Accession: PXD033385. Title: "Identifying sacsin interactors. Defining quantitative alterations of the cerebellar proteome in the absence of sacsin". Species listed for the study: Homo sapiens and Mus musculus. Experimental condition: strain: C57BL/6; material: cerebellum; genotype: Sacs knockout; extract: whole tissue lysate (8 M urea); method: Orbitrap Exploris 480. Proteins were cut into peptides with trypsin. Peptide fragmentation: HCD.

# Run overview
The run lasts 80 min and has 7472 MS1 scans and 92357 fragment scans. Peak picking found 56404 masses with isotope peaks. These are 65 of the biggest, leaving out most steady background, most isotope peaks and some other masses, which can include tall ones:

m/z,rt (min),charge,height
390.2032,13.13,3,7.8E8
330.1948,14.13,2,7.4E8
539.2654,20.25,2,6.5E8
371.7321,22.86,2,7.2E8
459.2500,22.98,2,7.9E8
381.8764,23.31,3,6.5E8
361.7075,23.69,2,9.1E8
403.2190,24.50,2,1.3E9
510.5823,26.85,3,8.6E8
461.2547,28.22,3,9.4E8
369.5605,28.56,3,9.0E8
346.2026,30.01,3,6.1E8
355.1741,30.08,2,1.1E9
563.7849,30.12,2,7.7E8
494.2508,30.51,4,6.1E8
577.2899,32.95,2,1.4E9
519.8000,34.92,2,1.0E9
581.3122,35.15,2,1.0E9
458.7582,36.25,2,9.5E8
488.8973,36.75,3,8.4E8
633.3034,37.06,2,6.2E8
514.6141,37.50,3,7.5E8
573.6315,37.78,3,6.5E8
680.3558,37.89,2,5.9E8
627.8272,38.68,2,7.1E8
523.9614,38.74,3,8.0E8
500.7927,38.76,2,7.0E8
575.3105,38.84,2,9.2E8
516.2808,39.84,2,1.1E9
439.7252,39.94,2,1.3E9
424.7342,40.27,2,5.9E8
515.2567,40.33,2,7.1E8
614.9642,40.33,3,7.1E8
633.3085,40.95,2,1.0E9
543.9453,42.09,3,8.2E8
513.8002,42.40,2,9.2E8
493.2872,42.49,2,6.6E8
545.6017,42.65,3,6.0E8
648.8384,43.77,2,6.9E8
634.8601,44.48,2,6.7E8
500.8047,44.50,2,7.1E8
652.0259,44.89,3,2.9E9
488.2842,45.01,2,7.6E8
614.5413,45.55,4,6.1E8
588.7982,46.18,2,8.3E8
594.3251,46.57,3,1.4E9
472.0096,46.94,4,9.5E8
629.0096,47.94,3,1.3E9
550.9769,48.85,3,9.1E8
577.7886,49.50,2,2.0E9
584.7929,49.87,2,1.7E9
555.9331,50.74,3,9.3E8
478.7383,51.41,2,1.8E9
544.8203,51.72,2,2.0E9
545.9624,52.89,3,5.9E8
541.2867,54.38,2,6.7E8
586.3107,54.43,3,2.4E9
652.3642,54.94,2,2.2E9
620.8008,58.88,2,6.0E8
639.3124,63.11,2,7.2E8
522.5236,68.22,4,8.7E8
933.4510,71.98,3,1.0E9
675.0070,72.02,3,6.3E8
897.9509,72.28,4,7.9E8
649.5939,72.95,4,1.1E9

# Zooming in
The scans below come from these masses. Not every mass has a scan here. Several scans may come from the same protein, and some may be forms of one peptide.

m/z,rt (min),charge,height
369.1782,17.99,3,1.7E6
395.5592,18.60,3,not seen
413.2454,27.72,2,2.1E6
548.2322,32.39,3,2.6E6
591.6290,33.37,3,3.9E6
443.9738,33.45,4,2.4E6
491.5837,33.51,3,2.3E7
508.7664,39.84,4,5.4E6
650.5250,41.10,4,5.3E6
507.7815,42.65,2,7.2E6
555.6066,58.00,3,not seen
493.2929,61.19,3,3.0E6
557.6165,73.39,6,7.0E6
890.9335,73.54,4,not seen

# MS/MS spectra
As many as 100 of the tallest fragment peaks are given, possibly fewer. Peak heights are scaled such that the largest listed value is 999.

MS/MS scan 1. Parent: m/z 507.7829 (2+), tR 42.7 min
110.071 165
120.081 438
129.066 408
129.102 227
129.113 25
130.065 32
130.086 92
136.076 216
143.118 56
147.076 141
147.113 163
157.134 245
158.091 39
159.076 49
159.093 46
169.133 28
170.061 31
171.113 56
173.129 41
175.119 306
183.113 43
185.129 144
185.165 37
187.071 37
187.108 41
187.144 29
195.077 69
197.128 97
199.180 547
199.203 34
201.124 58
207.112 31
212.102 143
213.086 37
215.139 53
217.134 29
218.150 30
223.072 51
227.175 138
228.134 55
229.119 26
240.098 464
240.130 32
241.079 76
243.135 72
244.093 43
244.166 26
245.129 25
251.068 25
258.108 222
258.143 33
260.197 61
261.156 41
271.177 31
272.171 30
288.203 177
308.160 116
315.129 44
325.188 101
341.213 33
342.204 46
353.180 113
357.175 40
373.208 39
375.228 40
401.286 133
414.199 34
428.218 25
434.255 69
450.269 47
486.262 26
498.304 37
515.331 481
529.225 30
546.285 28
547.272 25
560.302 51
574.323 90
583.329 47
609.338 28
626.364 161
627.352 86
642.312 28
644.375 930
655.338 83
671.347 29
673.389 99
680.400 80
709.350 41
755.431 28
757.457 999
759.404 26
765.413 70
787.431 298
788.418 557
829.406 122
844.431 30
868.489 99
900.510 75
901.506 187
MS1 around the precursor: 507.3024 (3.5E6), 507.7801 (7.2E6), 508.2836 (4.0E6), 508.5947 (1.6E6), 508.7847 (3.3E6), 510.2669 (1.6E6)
Candidate sequences:
  EQIENLLR, confident
Explained peaks: y1 at 175.119 | y2 at 288.203 | y3 at 401.286 | y4 at 515.331 | y5 at 644.375 | y6 at 757.457 | b2 at 258.108 | y1-17 at 158.091 | y2-17 at 271.177 | y4-17 at 498.304 | y5-18 at 626.364 | y5-17 at 627.352 | y7-17 at 868.489 | y7-18^2 at 434.255 | b2-18 at 240.098 | b2-17 at 241.079 | b3-18 at 353.180 | b6-18 at 709.350 | internal IEN at 357.175 | immonium R at 129.113

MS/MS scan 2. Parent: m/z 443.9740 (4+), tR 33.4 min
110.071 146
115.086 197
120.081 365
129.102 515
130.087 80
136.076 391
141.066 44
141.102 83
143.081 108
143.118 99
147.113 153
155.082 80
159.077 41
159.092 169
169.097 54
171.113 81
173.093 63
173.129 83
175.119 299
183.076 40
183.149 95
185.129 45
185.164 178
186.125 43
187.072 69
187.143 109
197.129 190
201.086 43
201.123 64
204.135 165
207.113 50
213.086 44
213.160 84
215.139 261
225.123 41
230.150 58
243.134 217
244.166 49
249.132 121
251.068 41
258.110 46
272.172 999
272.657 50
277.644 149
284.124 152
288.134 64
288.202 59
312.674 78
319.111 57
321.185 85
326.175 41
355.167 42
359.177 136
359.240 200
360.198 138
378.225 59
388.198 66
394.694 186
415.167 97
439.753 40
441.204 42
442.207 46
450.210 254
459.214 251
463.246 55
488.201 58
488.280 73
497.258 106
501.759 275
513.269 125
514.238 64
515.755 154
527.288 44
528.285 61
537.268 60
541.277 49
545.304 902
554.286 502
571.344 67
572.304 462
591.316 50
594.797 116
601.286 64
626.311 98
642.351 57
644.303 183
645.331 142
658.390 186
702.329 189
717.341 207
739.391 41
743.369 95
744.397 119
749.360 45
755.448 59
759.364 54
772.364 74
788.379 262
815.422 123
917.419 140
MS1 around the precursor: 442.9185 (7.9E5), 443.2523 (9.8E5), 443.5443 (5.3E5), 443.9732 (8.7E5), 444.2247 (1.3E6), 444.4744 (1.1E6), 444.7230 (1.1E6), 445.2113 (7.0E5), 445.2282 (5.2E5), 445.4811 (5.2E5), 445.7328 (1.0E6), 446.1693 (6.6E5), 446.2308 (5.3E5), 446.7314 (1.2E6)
Candidate sequences:
  TKPADMVIEAYGHGQR, confident
Explained peaks: y1 at 175.119 | y3 at 360.198 | y4 at 497.258 | y4^2 at 249.132 | y5 at 554.286 | y5^2 at 277.644 | y6 at 717.341 | y6^2 at 359.177 | y7 at 788.379 | y7^2 at 394.694 | y8 at 917.419 | y8^2 at 459.214 | y9^2 at 515.755 | y14^2 at 772.364 | b2 at 230.150 | b5 at 513.269 | b6 at 644.303 | b7 at 743.369 | y8-18^2 at 450.210 | internal PAD at 284.124 | internal PADM at 415.167 | immonium H at 110.071 | immonium Y at 136.076
Likely also present: KLENSPLGEALR/3 at m/z 442.92, with y2 at 288.202 | y3 at 359.240 | y4 at 488.280 | y5 at 545.304 | b5 at 572.304 | y6 at 658.390

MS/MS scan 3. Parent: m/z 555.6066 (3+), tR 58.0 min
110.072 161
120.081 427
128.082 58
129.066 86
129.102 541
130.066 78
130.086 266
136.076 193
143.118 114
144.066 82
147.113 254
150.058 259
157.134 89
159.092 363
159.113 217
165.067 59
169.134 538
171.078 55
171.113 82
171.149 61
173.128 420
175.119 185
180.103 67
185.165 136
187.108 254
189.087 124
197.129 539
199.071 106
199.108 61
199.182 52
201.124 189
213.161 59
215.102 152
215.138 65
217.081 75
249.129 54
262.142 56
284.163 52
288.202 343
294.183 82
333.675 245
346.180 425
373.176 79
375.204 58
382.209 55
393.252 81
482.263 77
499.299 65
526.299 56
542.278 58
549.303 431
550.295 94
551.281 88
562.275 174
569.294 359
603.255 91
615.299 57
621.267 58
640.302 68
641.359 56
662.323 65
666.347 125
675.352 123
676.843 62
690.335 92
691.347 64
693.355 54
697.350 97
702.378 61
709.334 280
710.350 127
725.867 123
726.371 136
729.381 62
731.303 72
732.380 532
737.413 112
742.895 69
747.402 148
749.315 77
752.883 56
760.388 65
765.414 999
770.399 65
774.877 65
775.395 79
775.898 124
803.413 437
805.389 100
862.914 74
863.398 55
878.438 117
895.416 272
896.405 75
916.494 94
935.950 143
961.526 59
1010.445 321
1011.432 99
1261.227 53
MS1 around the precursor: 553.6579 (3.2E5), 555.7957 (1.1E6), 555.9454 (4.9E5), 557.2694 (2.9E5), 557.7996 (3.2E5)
Candidate sequences:
  SVM(ox)DATQIAGLNC(cam)LR, confident
Explained peaks: y1 at 175.119 | y2 at 288.202 | y4 at 562.275 | y5 at 675.352 | y6 at 732.380 | y7 at 803.413 | y8 at 916.494 | y12^2 at 666.347 | b2 at 187.108 | b6 at 621.267 | b7 at 749.315 | b6-18 at 603.255 | b7-18 at 731.303 | a2 at 159.113

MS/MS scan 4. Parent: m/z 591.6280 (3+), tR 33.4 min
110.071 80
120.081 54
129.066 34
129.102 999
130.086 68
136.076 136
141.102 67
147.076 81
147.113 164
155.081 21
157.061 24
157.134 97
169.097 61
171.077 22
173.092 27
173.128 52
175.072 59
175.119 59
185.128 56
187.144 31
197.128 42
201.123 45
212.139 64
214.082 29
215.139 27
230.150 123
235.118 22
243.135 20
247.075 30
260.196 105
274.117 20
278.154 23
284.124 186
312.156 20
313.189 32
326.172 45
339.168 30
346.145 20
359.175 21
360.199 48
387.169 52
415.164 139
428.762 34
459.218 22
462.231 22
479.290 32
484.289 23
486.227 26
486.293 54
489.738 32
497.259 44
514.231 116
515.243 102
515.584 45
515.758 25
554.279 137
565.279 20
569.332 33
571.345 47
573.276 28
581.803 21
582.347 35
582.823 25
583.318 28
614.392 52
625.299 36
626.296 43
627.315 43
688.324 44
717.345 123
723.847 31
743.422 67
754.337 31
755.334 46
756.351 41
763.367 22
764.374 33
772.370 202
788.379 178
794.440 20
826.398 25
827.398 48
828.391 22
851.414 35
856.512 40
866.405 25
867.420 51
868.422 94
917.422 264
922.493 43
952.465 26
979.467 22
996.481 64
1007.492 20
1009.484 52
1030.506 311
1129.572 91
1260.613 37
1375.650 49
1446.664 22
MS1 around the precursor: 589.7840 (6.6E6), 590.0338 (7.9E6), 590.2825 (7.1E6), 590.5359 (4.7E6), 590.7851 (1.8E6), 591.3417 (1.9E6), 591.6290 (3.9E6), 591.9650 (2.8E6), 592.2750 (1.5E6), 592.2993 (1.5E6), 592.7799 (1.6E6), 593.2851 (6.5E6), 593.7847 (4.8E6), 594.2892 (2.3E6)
The same neutral mass as scan 2, in a different charge state and at about the same time. Shared peaks include scan 2's y5, y6, y6^2, y7, y8, y8^2, y9^2 and y14^2.
Candidate sequences:
  TKPADMVIEAYGHGQR, confident
Explained peaks: y1 at 175.119 | y3 at 360.199 | y4 at 497.259 | y5 at 554.279 | y6 at 717.345 | y6^2 at 359.175 | y7 at 788.379 | y8 at 917.422 | y8^2 at 459.218 | y9 at 1030.506 | y9^2 at 515.758 | y10 at 1129.572 | y11 at 1260.613 | y12 at 1375.650 | y12^2 at 688.324 | y13^2 at 723.847 | y14^2 at 772.370 | b2 at 230.150 | y14-18^2 at 763.367 | b2-18 at 212.139 | b6-18 at 626.296 | internal PAD at 284.124 | internal DMV at 346.145 | internal PADM at 415.164 | internal PADMV at 514.231 | internal PADMVI at 627.315 | immonium H at 110.071 | immonium Y at 136.076

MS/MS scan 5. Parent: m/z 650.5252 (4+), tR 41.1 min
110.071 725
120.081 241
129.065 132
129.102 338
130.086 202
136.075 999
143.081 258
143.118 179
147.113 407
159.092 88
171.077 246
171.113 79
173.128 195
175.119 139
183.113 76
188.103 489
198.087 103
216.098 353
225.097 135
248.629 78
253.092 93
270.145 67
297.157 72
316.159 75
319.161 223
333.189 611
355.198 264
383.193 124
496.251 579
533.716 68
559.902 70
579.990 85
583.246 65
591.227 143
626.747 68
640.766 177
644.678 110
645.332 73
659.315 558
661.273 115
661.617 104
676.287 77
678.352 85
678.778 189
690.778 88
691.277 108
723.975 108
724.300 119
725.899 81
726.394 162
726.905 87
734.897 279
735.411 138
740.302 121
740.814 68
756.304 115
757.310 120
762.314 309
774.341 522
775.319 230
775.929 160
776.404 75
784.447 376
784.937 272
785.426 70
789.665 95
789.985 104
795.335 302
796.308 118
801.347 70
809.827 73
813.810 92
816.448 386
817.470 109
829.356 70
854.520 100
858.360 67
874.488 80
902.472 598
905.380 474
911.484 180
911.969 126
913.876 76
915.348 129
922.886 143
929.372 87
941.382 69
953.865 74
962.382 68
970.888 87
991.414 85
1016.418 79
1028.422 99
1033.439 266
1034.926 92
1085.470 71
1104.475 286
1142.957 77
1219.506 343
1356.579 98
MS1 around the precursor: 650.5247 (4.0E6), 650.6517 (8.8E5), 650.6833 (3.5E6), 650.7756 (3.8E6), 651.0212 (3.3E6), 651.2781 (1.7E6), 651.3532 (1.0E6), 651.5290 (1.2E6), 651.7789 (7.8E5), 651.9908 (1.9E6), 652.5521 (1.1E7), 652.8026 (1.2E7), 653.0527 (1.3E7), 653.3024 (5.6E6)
Candidate sequences:
  NTVDTSHEDMIHDAQMDYYGTR, confident
Explained peaks: y1 at 175.119 | y3 at 333.189 | y4 at 496.251 | y4^2 at 248.629 | y5 at 659.315 | y6 at 774.341 | y7 at 905.380 | y8 at 1033.439 | y9 at 1104.475 | y10 at 1219.506 | y11 at 1356.579 | y11^2 at 678.778 | y14^2 at 858.360 | y15^2 at 922.886 | y16^2 at 991.414 | y16^3 at 661.273 | y17^2 at 1034.926 | y18^3 at 723.975 | y19^2 at 1142.957 | y19^3 at 762.314 | y20^3 at 795.335 | b2 at 216.098 | b17^2 at 970.888 | b19^3 at 756.304 | b20^3 at 775.319 | y3-17 at 316.159 | y6-17 at 757.310 | y8-17 at 1016.418 | y15-18^2 at 913.876 | b2-18 at 198.087 | b3-18 at 297.157 | b17-17^2 at 962.382 | a2 at 188.103 | internal SH at 225.097 | internal HD at 253.092 | immonium H at 110.071 | immonium Y at 136.075

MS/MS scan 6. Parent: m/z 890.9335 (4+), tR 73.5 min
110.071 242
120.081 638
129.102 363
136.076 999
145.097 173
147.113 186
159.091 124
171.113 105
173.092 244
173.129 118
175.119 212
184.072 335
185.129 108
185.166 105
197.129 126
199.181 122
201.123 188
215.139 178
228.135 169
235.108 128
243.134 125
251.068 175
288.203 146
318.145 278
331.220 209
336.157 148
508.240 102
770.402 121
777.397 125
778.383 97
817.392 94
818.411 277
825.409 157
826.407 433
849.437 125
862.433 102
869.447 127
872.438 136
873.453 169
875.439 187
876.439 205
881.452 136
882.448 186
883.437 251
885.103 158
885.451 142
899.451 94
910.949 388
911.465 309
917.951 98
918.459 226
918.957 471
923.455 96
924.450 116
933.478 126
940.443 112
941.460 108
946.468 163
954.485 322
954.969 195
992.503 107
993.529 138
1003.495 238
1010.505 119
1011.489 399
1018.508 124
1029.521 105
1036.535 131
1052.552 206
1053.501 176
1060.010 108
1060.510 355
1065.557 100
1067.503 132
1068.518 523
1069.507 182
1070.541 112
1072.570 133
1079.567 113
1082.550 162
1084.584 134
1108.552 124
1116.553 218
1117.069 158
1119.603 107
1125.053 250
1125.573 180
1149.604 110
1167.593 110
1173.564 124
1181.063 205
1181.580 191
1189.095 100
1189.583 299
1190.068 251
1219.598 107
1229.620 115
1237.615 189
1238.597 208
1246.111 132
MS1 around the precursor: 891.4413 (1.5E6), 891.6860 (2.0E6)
Candidate sequences: not identified

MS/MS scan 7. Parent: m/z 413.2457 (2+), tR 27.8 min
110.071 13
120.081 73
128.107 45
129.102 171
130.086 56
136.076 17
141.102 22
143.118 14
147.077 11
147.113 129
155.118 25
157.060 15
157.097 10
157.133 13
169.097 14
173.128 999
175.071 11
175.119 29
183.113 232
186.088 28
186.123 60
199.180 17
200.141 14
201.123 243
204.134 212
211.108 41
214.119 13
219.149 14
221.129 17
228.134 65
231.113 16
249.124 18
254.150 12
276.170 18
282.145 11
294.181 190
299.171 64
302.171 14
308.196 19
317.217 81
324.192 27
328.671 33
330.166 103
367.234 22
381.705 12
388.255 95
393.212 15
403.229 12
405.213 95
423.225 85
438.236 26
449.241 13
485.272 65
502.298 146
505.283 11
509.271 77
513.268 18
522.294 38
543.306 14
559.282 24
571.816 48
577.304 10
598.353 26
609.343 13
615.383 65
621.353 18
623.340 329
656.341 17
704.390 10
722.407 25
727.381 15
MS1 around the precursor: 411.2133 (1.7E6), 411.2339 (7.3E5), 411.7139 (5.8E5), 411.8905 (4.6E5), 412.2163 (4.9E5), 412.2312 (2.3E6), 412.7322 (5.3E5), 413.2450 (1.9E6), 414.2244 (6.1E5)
Candidate sequences:
  (pyro)-EVLNALGK, leaning
Explained peaks: y1 at 147.113 | y2 at 204.134 | y3 at 317.217 | y4 at 388.255 | y5 at 502.298 | y6 at 615.383 | y6^2 at 308.196 | b2 at 211.108 | b3 at 324.192 | b4 at 438.236 | b5 at 509.271 | y1-18 at 129.102 | y1-17 at 130.086 | y2-18 at 186.123 | y5-17 at 485.272 | y6-17 at 598.353 | a2 at 183.113 | internal LNA at 299.171

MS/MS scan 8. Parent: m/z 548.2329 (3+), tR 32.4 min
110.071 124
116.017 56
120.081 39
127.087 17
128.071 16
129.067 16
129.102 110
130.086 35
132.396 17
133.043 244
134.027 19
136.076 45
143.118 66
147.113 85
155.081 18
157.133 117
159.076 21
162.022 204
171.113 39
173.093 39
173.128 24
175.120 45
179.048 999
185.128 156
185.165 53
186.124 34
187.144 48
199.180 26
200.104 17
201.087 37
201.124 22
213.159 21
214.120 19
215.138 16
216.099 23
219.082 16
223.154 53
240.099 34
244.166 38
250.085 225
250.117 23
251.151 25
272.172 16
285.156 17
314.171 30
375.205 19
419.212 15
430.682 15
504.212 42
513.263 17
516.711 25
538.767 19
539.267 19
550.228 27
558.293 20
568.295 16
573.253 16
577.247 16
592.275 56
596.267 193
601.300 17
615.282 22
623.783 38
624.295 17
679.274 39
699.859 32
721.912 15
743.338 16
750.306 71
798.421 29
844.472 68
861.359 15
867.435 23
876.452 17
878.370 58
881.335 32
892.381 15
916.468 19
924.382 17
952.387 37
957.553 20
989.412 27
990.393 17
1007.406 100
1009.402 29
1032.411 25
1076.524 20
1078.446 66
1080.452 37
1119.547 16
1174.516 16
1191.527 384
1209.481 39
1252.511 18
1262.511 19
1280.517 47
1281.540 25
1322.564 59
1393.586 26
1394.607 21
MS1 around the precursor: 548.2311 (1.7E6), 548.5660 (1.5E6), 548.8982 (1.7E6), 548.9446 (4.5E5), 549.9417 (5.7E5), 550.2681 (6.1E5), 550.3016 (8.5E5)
Candidate sequences:
  LAEQAERYDDMAAC(cam), confident
Explained peaks: y1 at 179.048 | y2 at 250.085 | b2 at 185.128 | b3 at 314.171 | b5 at 513.263 | b10 at 1191.527 | b10^2 at 596.267 | b11 at 1322.564 | b6-18 at 624.295 | a2 at 157.133 | internal AE-28 at 173.093 | internal QA at 200.104 | internal AE at 201.087 | internal RYDD at 550.228 | immonium C(cam) at 133.043 | immonium Y at 136.076

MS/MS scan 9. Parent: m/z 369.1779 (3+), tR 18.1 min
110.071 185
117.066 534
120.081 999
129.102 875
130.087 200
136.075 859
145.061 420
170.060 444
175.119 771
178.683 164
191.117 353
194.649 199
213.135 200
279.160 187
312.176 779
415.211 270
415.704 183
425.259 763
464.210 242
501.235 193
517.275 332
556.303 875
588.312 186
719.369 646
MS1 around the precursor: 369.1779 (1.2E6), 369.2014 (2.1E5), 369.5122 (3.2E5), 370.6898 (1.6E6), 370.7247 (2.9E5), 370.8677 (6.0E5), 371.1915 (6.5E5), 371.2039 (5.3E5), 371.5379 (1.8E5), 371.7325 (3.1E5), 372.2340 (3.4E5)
Candidate sequences:
  SGNQYMLHR, confident
Explained peaks: y1 at 175.119 | y2 at 312.176 | y3 at 425.259 | y3^2 at 213.135 | y4 at 556.303 | y5 at 719.369 | b2 at 145.061 | y6-17^2 at 415.704 | y8-17^2 at 501.235 | a2 at 117.066 | immonium H at 110.071 | immonium Y at 136.075

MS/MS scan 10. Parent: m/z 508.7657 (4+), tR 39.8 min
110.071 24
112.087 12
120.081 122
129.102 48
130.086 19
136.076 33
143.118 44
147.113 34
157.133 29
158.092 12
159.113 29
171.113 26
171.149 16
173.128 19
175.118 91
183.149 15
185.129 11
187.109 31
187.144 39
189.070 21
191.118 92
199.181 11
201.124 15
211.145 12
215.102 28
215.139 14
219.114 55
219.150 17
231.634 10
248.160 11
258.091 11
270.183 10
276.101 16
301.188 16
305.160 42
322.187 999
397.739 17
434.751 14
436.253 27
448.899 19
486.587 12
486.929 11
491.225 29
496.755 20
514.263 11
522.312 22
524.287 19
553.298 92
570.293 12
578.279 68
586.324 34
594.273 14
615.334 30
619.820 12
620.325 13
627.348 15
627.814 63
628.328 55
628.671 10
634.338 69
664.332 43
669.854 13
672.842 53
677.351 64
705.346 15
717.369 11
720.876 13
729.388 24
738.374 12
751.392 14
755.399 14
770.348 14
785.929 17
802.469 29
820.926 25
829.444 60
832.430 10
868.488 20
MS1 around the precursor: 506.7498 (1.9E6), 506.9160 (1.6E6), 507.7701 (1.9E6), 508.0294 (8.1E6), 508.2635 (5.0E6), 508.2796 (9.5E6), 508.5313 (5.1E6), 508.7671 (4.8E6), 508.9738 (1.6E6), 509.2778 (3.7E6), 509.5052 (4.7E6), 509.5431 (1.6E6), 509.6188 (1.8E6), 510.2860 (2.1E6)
Candidate sequences:
  MGSVSLIPLRGSENEMRR, confident
Explained peaks: y1 at 175.118 | y3^2 at 231.634 | y5 at 705.346 | y11^2 at 672.842 | y11^3 at 448.899 | y12^2 at 729.388 | y12^3 at 486.587 | y13^2 at 785.929 | y13^3 at 524.287 | y14^2 at 829.444 | y14^3 at 553.298 | y15^3 at 586.324 | y16^3 at 615.334 | y17^3 at 634.338 | b2 at 189.070 | b3 at 276.101 | y1-17 at 158.092 | y11-17^2 at 664.332 | y12-17^2 at 720.876 | y14-17^2 at 820.926 | b3-18 at 258.091 | immonium R-17 at 112.087

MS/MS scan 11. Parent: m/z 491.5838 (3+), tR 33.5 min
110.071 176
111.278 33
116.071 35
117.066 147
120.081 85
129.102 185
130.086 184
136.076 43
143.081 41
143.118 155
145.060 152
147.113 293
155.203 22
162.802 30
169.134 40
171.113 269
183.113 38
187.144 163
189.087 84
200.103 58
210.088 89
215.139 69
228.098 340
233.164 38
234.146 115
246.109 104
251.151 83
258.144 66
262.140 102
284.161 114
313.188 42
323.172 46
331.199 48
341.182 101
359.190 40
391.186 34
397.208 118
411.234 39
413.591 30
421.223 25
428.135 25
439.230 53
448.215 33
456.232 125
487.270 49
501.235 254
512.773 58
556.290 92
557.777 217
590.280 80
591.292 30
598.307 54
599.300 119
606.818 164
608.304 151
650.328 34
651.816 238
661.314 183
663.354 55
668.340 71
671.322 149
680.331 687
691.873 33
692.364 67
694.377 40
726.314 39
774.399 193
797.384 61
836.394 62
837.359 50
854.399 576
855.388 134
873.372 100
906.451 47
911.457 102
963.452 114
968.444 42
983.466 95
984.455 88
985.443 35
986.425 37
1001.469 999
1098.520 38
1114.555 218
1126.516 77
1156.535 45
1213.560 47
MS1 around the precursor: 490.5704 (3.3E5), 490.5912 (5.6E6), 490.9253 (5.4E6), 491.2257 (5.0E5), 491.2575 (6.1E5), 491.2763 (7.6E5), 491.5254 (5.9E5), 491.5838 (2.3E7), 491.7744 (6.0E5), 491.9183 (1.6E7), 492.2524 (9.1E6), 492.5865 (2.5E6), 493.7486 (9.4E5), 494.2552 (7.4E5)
Candidate sequences:
  IGSTIFGERDYSK, confident
Explained peaks: y1 at 147.113 | y2 at 234.146 | y3 at 397.208 | y5 at 668.340 | y6 at 797.384 | y7 at 854.399 | y8 at 1001.469 | y8^2 at 501.235 | y9 at 1114.555 | y9^2 at 557.777 | y10^2 at 608.304 | y11^2 at 651.816 | y12^2 at 680.331 | b2 at 171.113 | b3 at 258.144 | b4 at 359.190 | y1-18 at 129.102 | y1-17 at 130.086 | y5-18 at 650.328 | y7-18 at 836.394 | y8-18 at 983.466 | y8-17 at 984.455 | y10-18^2 at 599.300 | y12-18^2 at 671.322 | b4-18 at 341.182 | a2 at 143.118 | a4 at 331.199 | internal TI-28 at 187.144 | internal ST at 189.087 | internal TI at 215.139 | internal GST-18 at 228.098 | internal GST at 246.109 | immonium F at 120.081 | immonium Y at 136.076
Likely also present: SGLTSLHLAAQEDK/3 at m/z 490.59, with b2 at 145.060 | y2 at 262.140 | y5 at 590.280 | y6 at 661.314 | y7 at 774.399 | y8 at 911.457

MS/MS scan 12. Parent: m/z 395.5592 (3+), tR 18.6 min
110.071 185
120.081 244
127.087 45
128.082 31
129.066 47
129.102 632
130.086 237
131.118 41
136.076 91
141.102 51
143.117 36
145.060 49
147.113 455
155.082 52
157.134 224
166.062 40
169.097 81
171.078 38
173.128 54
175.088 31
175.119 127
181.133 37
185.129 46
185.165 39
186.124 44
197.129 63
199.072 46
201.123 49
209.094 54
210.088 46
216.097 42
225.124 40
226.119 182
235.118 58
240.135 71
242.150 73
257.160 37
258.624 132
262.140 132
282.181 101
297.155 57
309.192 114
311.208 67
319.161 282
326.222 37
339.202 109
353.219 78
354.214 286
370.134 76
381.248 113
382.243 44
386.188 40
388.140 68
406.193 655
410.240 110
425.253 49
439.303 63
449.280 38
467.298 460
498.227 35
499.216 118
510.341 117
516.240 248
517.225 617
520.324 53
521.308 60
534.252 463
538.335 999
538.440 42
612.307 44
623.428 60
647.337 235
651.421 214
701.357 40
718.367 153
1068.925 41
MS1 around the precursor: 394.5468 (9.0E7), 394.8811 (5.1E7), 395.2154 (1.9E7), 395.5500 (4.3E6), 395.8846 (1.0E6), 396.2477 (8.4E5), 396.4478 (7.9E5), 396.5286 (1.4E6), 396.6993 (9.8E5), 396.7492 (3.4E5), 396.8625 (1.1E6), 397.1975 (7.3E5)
Candidate sequences:
  KGPALAIQSGDK, confident
Explained peaks: y1 at 147.113 | y2 at 262.140 | y3 at 319.161 | y4 at 406.193 | y5 at 534.252 | y6 at 647.337 | y7 at 718.367 | b2 at 186.124 | b4 at 354.214 | b5 at 467.298 | b6 at 538.335 | b7 at 651.421 | y1-18 at 129.102 | y1-17 at 130.086 | y5-18 at 516.240 | y5-17 at 517.225 | y5-18^2 at 258.624 | b2-17 at 169.097 | b6-18 at 520.324 | b6-17 at 521.308 | a5 at 439.303 | a6 at 510.341 | a7 at 623.428 | internal GP-28 at 127.087 | internal SG at 145.060 | internal GP at 155.082 | internal AL-28 at 157.134 | internal AL at 185.129 | internal QS at 216.097 | internal GPA at 226.119 | internal IQ at 242.150 | internal PAL at 282.181 | internal GPAL at 339.202 | internal PALA at 353.219

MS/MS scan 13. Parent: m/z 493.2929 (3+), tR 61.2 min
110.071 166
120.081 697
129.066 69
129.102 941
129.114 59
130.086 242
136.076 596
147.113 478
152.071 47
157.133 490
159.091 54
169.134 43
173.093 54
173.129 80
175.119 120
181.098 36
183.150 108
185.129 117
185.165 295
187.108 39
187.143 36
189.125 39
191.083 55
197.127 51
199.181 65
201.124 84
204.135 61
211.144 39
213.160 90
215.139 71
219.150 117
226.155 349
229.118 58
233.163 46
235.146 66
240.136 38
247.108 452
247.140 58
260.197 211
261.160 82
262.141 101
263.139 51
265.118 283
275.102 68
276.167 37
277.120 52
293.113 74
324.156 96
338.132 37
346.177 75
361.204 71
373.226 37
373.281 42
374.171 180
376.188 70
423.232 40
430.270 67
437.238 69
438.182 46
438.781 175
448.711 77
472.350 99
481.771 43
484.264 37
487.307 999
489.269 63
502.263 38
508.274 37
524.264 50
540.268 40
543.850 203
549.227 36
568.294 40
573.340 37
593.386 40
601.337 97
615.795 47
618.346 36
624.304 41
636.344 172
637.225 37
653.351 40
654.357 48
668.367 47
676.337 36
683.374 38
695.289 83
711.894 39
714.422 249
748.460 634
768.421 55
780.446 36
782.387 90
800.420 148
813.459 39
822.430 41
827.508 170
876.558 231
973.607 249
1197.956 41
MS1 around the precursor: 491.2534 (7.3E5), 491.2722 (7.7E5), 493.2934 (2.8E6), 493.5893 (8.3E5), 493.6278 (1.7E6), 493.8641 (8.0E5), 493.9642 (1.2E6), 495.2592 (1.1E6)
Candidate sequences:
  EYVLPKFEVIIK, confident
Explained peaks: y1 at 147.113 | y2 at 260.197 | y3 at 373.281 | y3^2 at 187.143 | y4 at 472.350 | y6 at 748.460 | y7 at 876.558 | y7^2 at 438.781 | y8 at 973.607 | y8^2 at 487.307 | y9^2 at 543.850 | y10^2 at 593.386 | b2 at 293.113 | y1-18 at 129.102 | y1-17 at 130.086 | y7-17^2 at 430.270 | b2-18 at 275.102 | b3-18 at 374.171 | a2 at 265.118 | internal LP-28 at 183.150 | internal VL-28 at 185.165 | internal EV-28 at 201.124 | internal LP at 211.144 | internal VL at 213.160 | internal PK at 226.155 | internal EV at 229.118 | internal YV-28 at 235.146 | internal YV at 263.139 | internal FE at 277.120 | internal PKF at 373.226 | internal FEV at 376.188 | internal FEVI at 489.269 | internal PKFE at 502.263 | internal PKFEV at 601.337 | internal PKFEVI at 714.422 | immonium F at 120.081 | immonium Y at 136.076

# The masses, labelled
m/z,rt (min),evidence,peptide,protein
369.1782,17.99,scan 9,SGNQYMLHR,Kng1
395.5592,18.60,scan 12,KGPALAIQSGDK,Rbm14
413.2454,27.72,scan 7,(pyro)-EVLNALGK (uncertain),"Maoa, if the peptide is right"
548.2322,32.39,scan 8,LAEQAERYDDMAAC(cam),Ywhaz
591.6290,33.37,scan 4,TKPADMVIEAYGHGQR,Plpbp
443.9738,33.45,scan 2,TKPADMVIEAYGHGQR,Plpbp
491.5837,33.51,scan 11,IGSTIFGERDYSK,Plpbp
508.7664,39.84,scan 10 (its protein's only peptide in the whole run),MGSVSLIPLRGSENEMRR,Arap1 (rests on one peptide)
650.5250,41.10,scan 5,NTVDTSHEDMIHDAQMDYYGTR,Sec13
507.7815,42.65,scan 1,EQIENLLR,Pgm2l1 (or a close relative)
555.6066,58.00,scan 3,SVM(ox)DATQIAGLNC(cam)LR,Hspa4
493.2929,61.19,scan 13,EYVLPKFEVIIK,Pzp
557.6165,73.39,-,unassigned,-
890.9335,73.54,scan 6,unassigned,-

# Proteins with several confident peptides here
- Scans 2, 4 and 11: 2 peptides of Pyridoxal phosphate homeostasis protein (Plpbp, Q9Z2Y8). These scans cover residues 48-63 and 242-254 of its 274 residues.